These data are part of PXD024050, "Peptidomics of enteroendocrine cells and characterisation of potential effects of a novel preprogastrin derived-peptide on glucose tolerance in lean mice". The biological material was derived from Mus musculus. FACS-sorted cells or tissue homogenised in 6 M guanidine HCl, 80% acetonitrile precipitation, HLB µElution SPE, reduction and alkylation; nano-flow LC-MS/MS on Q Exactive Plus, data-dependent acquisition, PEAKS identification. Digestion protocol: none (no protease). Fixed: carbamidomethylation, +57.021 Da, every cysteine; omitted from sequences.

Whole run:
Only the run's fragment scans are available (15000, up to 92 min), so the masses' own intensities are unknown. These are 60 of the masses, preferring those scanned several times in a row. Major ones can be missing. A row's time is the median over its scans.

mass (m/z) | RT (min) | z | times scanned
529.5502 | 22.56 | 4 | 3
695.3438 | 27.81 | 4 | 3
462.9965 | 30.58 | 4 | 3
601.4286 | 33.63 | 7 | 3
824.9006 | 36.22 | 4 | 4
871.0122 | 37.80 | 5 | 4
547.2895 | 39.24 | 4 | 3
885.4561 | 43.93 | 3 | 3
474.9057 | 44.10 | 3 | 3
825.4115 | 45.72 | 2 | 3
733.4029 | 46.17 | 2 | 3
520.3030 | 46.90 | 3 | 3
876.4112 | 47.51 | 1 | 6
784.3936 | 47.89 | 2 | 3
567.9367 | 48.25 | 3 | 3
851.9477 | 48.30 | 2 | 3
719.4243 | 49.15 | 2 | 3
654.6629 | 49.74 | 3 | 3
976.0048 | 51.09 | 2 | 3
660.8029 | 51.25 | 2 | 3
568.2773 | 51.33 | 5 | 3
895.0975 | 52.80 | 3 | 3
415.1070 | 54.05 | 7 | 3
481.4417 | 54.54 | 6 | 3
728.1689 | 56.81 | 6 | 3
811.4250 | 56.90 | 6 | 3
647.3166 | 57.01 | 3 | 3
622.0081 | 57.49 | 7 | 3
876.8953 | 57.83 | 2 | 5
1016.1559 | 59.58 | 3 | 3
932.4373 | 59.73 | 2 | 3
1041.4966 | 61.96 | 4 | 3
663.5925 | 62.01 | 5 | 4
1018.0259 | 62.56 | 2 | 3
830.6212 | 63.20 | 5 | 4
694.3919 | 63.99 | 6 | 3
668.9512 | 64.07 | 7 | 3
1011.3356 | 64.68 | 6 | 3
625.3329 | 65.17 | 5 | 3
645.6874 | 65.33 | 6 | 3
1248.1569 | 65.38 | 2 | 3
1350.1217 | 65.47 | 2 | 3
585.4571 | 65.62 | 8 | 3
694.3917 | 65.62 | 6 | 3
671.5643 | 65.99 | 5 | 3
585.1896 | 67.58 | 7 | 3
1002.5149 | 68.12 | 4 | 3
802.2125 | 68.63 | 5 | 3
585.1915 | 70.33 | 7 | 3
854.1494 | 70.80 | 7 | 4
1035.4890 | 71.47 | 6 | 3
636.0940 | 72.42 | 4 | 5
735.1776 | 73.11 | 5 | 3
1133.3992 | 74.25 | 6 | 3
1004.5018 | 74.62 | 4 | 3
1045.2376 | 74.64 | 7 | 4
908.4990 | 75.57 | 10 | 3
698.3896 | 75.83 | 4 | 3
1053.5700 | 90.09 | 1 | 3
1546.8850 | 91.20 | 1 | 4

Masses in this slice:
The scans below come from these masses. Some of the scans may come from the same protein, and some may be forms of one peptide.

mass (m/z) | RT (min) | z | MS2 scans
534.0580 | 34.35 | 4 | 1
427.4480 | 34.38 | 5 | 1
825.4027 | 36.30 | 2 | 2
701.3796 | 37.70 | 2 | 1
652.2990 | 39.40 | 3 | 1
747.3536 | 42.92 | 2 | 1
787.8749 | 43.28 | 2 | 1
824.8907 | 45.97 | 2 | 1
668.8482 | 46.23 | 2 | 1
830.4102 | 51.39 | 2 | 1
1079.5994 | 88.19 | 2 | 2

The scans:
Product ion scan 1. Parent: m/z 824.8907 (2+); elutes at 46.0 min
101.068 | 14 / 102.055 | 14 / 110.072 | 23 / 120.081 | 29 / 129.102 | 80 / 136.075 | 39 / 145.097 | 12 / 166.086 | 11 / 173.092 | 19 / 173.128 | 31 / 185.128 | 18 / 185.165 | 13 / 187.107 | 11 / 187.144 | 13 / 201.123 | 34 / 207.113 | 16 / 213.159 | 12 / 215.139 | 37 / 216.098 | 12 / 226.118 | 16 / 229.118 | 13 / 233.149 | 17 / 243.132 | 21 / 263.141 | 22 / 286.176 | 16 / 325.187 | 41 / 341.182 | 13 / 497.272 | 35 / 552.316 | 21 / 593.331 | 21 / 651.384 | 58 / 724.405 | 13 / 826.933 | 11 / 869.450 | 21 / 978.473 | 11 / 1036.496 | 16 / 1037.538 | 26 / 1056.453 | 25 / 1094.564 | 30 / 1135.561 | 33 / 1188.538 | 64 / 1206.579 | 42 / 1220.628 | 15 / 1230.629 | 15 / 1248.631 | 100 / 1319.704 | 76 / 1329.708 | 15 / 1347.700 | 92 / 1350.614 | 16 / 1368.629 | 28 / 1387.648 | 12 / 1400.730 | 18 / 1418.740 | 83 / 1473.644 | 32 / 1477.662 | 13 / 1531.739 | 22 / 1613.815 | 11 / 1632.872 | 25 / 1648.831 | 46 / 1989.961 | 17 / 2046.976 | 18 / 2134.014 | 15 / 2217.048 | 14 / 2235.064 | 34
Interpretation: TVKYTPCGAGSYTIM (prob. 85%)
Source protein: Filamin-A (Flna, Q8BTM8)
Fragment assignments: immonium Y = 136.075, a2 = 173.128, b2 = 201.123, y2 = 263.141, b5 = 593.331, b9 = 978.473, y10 = 1056.453, b13-H2O = 1368.629

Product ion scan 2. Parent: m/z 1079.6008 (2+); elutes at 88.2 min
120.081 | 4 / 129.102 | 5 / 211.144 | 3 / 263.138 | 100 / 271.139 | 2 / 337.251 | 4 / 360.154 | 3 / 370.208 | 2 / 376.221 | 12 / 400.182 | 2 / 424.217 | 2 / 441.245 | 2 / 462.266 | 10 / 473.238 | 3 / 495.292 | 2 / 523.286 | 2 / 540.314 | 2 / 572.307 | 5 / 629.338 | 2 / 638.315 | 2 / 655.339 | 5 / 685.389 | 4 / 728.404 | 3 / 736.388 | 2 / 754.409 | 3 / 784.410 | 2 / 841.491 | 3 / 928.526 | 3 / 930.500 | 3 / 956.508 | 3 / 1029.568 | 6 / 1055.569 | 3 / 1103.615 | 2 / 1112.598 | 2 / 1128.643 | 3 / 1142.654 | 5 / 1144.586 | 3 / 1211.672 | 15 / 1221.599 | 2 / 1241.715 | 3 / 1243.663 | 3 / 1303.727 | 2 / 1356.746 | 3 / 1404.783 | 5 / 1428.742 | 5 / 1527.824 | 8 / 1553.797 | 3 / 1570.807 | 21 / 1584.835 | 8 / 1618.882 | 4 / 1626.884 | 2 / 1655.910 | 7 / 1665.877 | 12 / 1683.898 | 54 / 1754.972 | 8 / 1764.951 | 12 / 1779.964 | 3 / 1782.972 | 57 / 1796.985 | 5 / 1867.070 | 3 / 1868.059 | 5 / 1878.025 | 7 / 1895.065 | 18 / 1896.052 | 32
Interpretation: VGVNGLDVTSLRPFDLVIPF (prob. 99%)
Source protein: Filamin-A (Flna, Q8BTM8)
Fragment assignments: immonium F = 120.081, a2 = 129.102, IP internal = 211.144, y2 = 263.138, GVN internal = 271.139, PFD internal = 360.154, b4 = 370.208, y3 = 376.221, NGLD internal = 400.182, PFDL internal = 473.238, b6-NH3 = 523.286, b6 = 540.314, PFDLV internal = 572.307, b7-NH3 = 638.315, b7 = 655.339, y6-H2O = 685.389, b14 2+ = 728.404, b8-H2O = 736.388, b8 = 754.409, b11 = 1055.569, y9 = 1103.615, b12 = 1211.672, y11 = 1303.727, y12 = 1404.783, b15-NH3 = 1553.797, b15 = 1570.807, y14 = 1618.882, a16 = 1655.910, b16-H2O = 1665.877, b16 = 1683.898, a17 = 1754.972, b17-H2O = 1764.951, b17 = 1782.972, a18 = 1868.059, b18-H2O = 1878.025, b18 = 1896.052

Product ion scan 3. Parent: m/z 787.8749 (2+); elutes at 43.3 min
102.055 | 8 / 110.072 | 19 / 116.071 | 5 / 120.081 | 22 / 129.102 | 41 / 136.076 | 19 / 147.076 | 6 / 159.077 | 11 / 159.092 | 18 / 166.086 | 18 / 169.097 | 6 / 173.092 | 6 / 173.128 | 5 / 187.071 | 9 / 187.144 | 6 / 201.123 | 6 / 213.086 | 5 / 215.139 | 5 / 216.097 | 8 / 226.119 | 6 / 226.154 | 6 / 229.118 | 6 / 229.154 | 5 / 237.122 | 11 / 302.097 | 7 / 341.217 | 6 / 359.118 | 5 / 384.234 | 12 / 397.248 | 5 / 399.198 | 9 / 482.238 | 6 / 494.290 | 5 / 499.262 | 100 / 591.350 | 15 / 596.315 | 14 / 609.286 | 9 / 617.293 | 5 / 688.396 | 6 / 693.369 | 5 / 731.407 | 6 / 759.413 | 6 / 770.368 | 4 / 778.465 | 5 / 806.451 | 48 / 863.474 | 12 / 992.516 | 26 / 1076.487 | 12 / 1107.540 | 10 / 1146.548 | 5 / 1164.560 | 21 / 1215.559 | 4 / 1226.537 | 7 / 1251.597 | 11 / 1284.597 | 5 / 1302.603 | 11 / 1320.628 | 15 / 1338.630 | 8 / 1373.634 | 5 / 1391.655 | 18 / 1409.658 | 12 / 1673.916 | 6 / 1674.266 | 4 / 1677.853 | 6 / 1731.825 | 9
Interpretation: RVQDPPLGEDGSSAF (prob. 99%)
Source protein: Supervillin (Svil, Q8K4L3)
Fragment assignments: immonium E = 102.055, immonium F = 120.081, SA internal = 159.077, y1 = 166.086, GE internal = 187.071, DP internal = 213.086, y2 = 237.122, GED internal = 302.097, GEDG internal = 359.118, b3 = 384.234, b4-NH3 = 482.238, b4 = 499.262, b5 = 596.315, PPLGED internal = 609.286, b12-H2O 2+ = 617.293, b6 = 693.369, b7 = 806.451, b8 = 863.474, b9 = 992.516, y11 = 1076.487, b10 = 1107.540, b11-H2O = 1146.548, b11 = 1164.560, b12 = 1251.597, b13-H2O = 1320.628, b13 = 1338.630, b14-H2O = 1391.655, b14 = 1409.658

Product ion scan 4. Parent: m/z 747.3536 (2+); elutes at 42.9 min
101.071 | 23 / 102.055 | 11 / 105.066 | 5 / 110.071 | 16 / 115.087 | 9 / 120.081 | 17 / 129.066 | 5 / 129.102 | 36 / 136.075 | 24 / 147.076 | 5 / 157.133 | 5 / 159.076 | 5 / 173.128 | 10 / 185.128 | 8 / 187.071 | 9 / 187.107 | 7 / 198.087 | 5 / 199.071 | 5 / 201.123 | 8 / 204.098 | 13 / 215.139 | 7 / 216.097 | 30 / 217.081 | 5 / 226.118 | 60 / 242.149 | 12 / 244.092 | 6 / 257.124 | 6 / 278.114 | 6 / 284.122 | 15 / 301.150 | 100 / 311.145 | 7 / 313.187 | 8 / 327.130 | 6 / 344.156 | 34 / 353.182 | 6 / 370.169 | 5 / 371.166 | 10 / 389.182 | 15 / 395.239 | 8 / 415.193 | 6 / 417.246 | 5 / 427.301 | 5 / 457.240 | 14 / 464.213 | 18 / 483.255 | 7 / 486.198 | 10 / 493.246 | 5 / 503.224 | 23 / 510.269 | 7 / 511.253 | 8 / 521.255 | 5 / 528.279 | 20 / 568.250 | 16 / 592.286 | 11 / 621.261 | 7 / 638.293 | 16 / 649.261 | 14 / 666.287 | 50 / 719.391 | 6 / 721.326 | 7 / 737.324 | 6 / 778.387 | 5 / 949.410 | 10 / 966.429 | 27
Interpretation: SQQLAPQYNYPQG (prob. 99%)
Source protein: Filamin-A (Flna, Q8BTM8)
Fragment assignments: immonium Q = 101.071, immonium Y = 136.075, y2-NH3 = 187.071, b2-H2O = 198.087, b2-NH3 = 199.071, y2 = 204.098, b2 = 216.097, y3-NH3 = 284.122, y3 = 301.150, QLA internal = 313.187, b3-NH3 = 327.130, b3 = 344.156, PQY internal = 389.182, b4 = 457.240, y4 = 464.213, PQYN internal = 503.224, b5-H2O = 510.269, b5-NH3 = 511.253, b5 = 528.279, PQYNY internal = 666.287, y8-NH3 = 949.410, y8 = 966.429

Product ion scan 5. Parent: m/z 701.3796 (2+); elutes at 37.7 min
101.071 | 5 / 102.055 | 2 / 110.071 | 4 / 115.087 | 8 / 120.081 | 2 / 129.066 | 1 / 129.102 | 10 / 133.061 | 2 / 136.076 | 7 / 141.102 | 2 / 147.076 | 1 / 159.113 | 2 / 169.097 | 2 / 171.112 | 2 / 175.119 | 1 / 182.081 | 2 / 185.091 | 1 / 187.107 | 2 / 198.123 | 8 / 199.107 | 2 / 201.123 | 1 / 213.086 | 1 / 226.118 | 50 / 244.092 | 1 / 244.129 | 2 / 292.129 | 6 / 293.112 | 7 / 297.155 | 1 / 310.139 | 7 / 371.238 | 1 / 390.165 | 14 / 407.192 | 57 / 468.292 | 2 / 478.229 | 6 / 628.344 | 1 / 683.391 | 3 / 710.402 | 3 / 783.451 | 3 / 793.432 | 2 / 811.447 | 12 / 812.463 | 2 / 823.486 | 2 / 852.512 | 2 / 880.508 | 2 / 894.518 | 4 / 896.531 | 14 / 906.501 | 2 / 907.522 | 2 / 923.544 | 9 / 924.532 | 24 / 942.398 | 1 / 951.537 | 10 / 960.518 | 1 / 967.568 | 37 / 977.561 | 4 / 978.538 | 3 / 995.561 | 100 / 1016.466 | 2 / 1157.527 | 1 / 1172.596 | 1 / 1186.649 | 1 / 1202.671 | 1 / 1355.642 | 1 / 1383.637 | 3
Interpretation: TPLRSQQLAPQY (prob. 99%)
Source protein: Filamin-A (Flna, Q8BTM8)
Fragment assignments: immonium Q = 101.071, immonium Y = 136.076, AP-CO internal = 141.102, AP internal = 169.097, a2 = 171.112, y1 = 182.081, PQ-CO internal = 198.123, b2 = 199.107, PQ internal = 226.118, y2-H2O = 292.129, y2-NH3 = 293.112, APQ internal = 297.155, y2 = 310.139, y3-NH3 = 390.165, y3 = 407.192, b4 = 468.292, y4 = 478.229, a7 = 783.451, b7-H2O = 793.432, b7 = 811.447, a8 = 896.531, b8 = 924.532, a9 = 967.568, b9-NH3 = 978.538, b9 = 995.561, b11-H2O = 1202.671

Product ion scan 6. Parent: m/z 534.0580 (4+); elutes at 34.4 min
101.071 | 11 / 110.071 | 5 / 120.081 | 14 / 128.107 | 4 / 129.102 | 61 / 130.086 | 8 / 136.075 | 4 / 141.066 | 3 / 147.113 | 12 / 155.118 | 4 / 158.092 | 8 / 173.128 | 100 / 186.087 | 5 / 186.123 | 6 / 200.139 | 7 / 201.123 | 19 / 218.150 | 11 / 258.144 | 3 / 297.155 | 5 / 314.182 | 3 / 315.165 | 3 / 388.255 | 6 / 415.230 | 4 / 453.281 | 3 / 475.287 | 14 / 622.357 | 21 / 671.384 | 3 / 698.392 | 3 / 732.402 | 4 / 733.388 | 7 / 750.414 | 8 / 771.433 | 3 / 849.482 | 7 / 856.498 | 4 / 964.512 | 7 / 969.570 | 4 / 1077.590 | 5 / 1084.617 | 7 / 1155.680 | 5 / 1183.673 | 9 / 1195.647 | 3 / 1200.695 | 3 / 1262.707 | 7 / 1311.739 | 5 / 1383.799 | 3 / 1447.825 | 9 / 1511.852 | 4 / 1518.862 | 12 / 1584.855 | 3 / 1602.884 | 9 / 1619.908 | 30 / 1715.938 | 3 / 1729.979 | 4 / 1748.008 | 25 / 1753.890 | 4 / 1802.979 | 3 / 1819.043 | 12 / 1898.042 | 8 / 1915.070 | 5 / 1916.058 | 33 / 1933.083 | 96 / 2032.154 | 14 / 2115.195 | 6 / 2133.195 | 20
Interpretation: TVNAKTAGKGKLDVQFSGLAK (prob. 99%)
Source protein: Filamin-A (Flna, Q8BTM8)
Fragment assignments: immonium Q = 101.071, immonium F = 120.081, y1-H2O = 129.102, y1-NH3 = 130.086, y1 = 147.113, NA-CO internal = 158.092, a2 = 173.128, NA internal = 186.087, GK internal = 186.123, y2-H2O = 200.139, b2 = 201.123, y2 = 218.150, SGL internal = 258.144, b3-H2O = 297.155, NAK internal = 314.182, b3 = 315.165, y4 = 388.255, NAKT internal = 415.230, y5 = 475.287, y6 = 622.357, y7-H2O = 732.402, y7-NH3 = 733.388, y7 = 750.414, y8 = 849.482, y9 = 964.512, y10 = 1077.590, y12 = 1262.707, b14 = 1383.799, y14 = 1447.825, b15 = 1511.852, y15 = 1518.862, y16-NH3 = 1602.884, y16 = 1619.908, y17 = 1748.008, b18 = 1802.979, y18 = 1819.043, b19-H2O = 1898.042, y19-H2O = 1915.070, b19 = 1916.058, y19 = 1933.083, y20 = 2032.154, parent = 2133.195

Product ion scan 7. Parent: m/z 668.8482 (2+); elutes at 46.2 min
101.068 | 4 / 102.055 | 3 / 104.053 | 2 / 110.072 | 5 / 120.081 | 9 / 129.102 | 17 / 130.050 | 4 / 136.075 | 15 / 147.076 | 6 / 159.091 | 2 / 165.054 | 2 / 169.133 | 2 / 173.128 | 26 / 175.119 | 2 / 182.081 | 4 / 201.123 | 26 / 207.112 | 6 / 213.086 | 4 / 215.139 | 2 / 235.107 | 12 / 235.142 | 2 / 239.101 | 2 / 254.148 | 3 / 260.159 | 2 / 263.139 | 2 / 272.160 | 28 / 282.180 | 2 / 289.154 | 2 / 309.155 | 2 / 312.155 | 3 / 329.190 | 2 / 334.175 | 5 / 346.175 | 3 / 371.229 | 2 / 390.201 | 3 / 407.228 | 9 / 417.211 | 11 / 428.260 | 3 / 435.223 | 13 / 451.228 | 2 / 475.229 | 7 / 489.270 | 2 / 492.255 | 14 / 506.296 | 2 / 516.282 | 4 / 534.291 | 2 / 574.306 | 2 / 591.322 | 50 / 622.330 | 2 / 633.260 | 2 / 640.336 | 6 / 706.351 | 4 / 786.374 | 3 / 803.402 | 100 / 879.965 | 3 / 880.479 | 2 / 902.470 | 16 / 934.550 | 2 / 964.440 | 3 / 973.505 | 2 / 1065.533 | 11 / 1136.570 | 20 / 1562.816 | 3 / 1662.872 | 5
Interpretation: TVAYVPDVPGRY (prob. 99%)
Source protein: Filamin-A (Flna, Q8BTM8)
Fragment assignments: immonium Y = 136.075, a2 = 173.128, y1 = 182.081, b2 = 201.123, AY-CO internal = 207.112, PD internal = 213.086, AY internal = 235.107, YV-CO internal = 235.142, b3-H2O = 254.148, YV internal = 263.139, b3 = 272.160, VPD internal = 312.155, VAY internal = 334.175, a4 = 407.228, b4-H2O = 417.211, b4 = 435.223, y4-NH3 = 475.229, y4 = 492.255, a5 = 506.296, b5-H2O = 516.282, b5 = 534.291, y5 = 591.322, PDVPGR internal = 622.330, y6 = 706.351, y7-NH3 = 786.374, y7 = 803.402, y8 = 902.470, y9 = 1065.533, y10 = 1136.570

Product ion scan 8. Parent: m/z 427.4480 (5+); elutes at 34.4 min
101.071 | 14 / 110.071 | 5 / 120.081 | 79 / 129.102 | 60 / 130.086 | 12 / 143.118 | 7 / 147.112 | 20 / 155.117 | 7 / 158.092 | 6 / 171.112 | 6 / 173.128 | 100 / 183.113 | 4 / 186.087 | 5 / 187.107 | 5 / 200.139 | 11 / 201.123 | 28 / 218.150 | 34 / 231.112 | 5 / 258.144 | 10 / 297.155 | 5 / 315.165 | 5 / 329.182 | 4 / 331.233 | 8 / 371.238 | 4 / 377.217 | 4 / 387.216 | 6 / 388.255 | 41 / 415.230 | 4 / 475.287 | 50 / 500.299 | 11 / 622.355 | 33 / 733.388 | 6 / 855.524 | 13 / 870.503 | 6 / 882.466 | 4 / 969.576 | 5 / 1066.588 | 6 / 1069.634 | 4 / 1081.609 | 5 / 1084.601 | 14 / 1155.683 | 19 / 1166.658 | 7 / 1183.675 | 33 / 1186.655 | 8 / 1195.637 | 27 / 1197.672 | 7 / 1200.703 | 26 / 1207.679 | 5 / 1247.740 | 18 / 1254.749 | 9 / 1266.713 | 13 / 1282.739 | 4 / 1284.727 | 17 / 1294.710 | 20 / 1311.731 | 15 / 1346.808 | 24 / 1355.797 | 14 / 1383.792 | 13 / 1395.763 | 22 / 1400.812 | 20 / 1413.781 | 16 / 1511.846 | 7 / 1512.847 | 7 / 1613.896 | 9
Same neutral mass as scan 6, at another charge and at about the same time. The peaks in common include that scan's b3, b14, b15, y1, y2, y4, y5 and y6.
Interpretation: TVNAKTAGKGKLDVQFSGLAK (prob. 99%)
Source protein: Filamin-A (Flna, Q8BTM8)
Fragment assignments: immonium Q = 101.071, immonium F = 120.081, y1-H2O = 129.102, y1-NH3 = 130.086, GL-CO internal = 143.118, y1 = 147.112, NA-CO internal = 158.092, GL internal = 171.112, a2 = 173.128, b2-H2O = 183.113, NA internal = 186.087, y2-H2O = 200.139, b2 = 201.123, y2 = 218.150, SGL internal = 258.144, b3-H2O = 297.155, b3 = 315.165, SGLA internal = 329.182, y3 = 331.233, GKGK internal = 371.238, y4 = 388.255, NAKT internal = 415.230, y5 = 475.287, y6 = 622.355, y7-NH3 = 733.388, b13-H2O = 1266.713, b13 = 1284.727, a14 = 1355.797, b14 = 1383.792, b15 = 1511.846, b15 isotope = 1512.847

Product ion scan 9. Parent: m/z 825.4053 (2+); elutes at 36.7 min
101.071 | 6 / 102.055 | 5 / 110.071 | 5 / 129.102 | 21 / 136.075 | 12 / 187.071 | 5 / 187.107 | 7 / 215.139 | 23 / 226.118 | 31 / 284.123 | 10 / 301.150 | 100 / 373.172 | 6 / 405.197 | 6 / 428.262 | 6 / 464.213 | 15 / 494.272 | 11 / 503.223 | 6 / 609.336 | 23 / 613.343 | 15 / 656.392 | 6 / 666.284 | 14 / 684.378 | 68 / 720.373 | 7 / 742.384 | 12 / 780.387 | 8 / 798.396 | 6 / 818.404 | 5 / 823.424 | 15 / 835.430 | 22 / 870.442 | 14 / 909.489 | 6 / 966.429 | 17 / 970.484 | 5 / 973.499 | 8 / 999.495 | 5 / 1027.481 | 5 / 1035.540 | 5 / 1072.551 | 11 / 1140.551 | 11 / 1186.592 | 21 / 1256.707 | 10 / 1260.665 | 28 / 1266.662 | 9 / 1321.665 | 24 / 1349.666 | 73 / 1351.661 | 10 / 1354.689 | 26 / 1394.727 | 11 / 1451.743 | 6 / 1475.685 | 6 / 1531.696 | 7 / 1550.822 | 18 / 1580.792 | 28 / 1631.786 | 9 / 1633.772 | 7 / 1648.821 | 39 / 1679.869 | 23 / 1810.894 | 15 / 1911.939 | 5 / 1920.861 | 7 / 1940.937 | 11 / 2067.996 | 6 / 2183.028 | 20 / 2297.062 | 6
Compared with scan 4, the neutral mass is about 156.10 Da heavier. Recurring here: scan 4's y3, y4 and y8. Shifted by that mass: scan 4's b4 to 613.343 (b5 here), b5 to 684.378 (b6 here).
Interpretation: RSQQLAPQYNYPQG (prob. 90%)
Source protein: Filamin-A (Flna, Q8BTM8)
Fragment assignments: immonium Q = 101.071, immonium Y = 136.075, y2-NH3 = 187.071, y3-NH3 = 284.123, y3 = 301.150, y4 = 464.213, PQYN internal = 503.223, b5 = 613.343, PQYNY internal = 666.284, b6 = 684.378, b8 = 909.489, y8 = 966.429, b9 = 1072.551, b10 = 1186.592, a11 = 1321.665, b11 = 1349.666, y13-H2O = 1475.685

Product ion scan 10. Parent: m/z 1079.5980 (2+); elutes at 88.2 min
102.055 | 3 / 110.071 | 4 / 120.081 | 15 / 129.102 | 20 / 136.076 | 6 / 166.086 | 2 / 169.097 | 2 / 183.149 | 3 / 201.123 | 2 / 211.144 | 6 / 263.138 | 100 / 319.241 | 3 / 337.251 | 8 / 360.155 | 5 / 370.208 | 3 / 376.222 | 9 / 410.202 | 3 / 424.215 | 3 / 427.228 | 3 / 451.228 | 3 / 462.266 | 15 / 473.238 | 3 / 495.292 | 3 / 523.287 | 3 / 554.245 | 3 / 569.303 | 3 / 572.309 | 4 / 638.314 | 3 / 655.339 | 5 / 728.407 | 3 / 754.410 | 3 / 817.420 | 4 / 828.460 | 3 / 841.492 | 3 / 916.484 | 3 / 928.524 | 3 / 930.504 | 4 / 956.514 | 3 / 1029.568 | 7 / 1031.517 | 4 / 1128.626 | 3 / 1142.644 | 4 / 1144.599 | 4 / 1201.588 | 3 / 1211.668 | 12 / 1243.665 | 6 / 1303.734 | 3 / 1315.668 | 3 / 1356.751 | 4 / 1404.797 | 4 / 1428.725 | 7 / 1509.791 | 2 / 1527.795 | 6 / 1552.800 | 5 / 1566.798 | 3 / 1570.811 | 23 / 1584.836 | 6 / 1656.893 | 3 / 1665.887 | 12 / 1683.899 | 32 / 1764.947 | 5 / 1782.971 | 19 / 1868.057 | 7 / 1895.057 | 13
The same precursor as scan 2 and at about the same time. Recurring here: that scan's b12, b15, b16, b17, y2, y3, y11 and y12.
Interpretation: VGVNGLDVTSLRPFDLVIPF (prob. 99%)
Source protein: Filamin-A (Flna, Q8BTM8)
Fragment assignments: immonium F = 120.081, a2 = 129.102, y1 = 166.086, IP-CO internal = 183.149, VT internal = 201.123, IP internal = 211.144, y2 = 263.138, PFD internal = 360.155, b4 = 370.208, y3 = 376.222, b5-NH3 = 410.202, b5 = 427.228, PFDL internal = 473.238, b6-NH3 = 523.287, PFDLV internal = 572.309, b7-NH3 = 638.314, b7 = 655.339, b8 = 754.410, b12 = 1211.668, y11 = 1303.734, y12 = 1404.797, b15-H2O = 1552.800, b15 = 1570.811, b16-H2O = 1665.887, b16 = 1683.899, b17-H2O = 1764.947, b17 = 1782.971

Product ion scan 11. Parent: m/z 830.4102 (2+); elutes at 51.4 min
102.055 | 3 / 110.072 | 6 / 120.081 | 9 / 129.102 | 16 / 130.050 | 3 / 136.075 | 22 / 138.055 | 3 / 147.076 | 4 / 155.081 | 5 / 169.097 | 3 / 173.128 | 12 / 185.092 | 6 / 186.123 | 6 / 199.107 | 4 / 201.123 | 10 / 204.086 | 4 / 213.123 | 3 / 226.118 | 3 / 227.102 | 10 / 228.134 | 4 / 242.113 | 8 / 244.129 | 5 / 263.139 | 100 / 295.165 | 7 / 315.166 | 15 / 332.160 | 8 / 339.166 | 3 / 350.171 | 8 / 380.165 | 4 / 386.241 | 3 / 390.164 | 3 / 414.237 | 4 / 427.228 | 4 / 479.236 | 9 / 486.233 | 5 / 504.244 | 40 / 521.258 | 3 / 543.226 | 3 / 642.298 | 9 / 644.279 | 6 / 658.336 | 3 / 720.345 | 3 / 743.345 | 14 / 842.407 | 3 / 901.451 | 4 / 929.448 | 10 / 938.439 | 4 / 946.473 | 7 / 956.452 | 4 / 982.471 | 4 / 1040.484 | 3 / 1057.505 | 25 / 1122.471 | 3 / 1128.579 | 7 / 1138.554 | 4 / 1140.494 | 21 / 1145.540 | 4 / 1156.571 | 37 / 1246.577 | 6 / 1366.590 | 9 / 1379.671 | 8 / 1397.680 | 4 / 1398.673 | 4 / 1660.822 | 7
Interpretation: SLNVTYGGHQVPGSPF (prob. 99%)
Source protein: Filamin-A (Flna, Q8BTM8)
Fragment assignments: immonium H = 110.072, immonium F = 120.081, immonium Y = 136.075, PG internal = 155.081, a2 = 173.128, SP internal = 185.092, b2 = 201.123, LN internal = 228.134, PGS internal = 242.113, y2 = 263.139, b3 = 315.166, y3-H2O = 332.160, PGSP internal = 339.166, y3 = 350.171, GGHQ internal = 380.165, a4 = 386.241, b4 = 414.237, y5-H2O = 486.233, y5 = 504.244, a9 = 901.451, b9 = 929.448, y10 = 982.471, b10-NH3 = 1040.484, b10 = 1057.505, a11 = 1128.579, b11-H2O = 1138.554, y11 = 1145.540, b11 = 1156.571, y12 = 1246.577, b14-H2O = 1379.671, b14 = 1397.680, b14 isotope = 1398.673

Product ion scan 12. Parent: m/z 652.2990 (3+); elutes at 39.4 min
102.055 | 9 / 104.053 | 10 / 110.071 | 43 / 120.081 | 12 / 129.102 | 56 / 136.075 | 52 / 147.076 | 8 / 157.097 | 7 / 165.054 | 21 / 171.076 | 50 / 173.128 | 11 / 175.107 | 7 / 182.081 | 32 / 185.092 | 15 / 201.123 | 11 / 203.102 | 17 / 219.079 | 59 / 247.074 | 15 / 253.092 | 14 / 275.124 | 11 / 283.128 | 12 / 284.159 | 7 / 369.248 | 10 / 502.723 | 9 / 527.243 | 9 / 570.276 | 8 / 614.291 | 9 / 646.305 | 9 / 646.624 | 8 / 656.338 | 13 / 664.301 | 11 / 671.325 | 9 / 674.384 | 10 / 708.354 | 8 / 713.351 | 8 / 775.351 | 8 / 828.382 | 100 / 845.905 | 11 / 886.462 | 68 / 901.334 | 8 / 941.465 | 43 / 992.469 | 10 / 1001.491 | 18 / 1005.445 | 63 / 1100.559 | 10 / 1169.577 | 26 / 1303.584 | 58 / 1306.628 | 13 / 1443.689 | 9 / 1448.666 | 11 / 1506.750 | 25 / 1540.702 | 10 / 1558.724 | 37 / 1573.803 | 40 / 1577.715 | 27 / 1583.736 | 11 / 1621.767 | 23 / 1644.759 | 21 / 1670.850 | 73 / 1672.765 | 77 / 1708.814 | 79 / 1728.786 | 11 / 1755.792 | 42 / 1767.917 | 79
Interpretation: GDAVRDVDIIDHHDNTY (prob. 99%)
Source protein: Filamin-A (Flna, Q8BTM8)
Fragment assignments: immonium H = 110.071, immonium Y = 136.075, y1 = 182.081, y2 = 283.128, b6 = 614.291, parent-NH3 3+ = 646.624, b7 = 713.351, b8 = 828.382, y7 = 901.334, b9 = 941.465, b11 = 1169.577, b12 = 1306.628, b13 = 1443.689, b14-H2O = 1540.702, b14 = 1558.724, a15 = 1644.759, b15 = 1672.765, b16-H2O = 1755.792

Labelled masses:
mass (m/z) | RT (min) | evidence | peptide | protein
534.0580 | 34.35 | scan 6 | TVNAKTAGKGKLDVQFSGLAK | Flna
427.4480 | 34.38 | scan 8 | TVNAKTAGKGKLDVQFSGLAK | Flna
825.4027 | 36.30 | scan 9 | RSQQLAPQYNYPQG | Flna
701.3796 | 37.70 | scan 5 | TPLRSQQLAPQY | Flna
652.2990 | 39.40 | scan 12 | GDAVRDVDIIDHHDNTY | Flna
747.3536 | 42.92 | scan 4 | SQQLAPQYNYPQG | Flna
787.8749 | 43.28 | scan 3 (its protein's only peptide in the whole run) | RVQDPPLGEDGSSAF | Svil (rests on one peptide)
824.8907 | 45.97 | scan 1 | TVKYTPCGAGSYTIM | Flna
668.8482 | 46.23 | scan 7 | TVAYVPDVPGRY | Flna
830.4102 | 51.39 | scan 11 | SLNVTYGGHQVPGSPF | Flna
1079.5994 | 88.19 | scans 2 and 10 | VGVNGLDVTSLRPFDLVIPF | Flna

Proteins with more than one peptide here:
- Scans 1, 2, 4, 5, 6, 7, 8, 9, 10, 11 and 12: 9 peptides of Filamin-A (Flna, Q8BTM8). These scans cover residues 835-849, 896-933, 1423-1438, 1605-1616, 1750-1766 and 1778-1797 of its 2647 residues.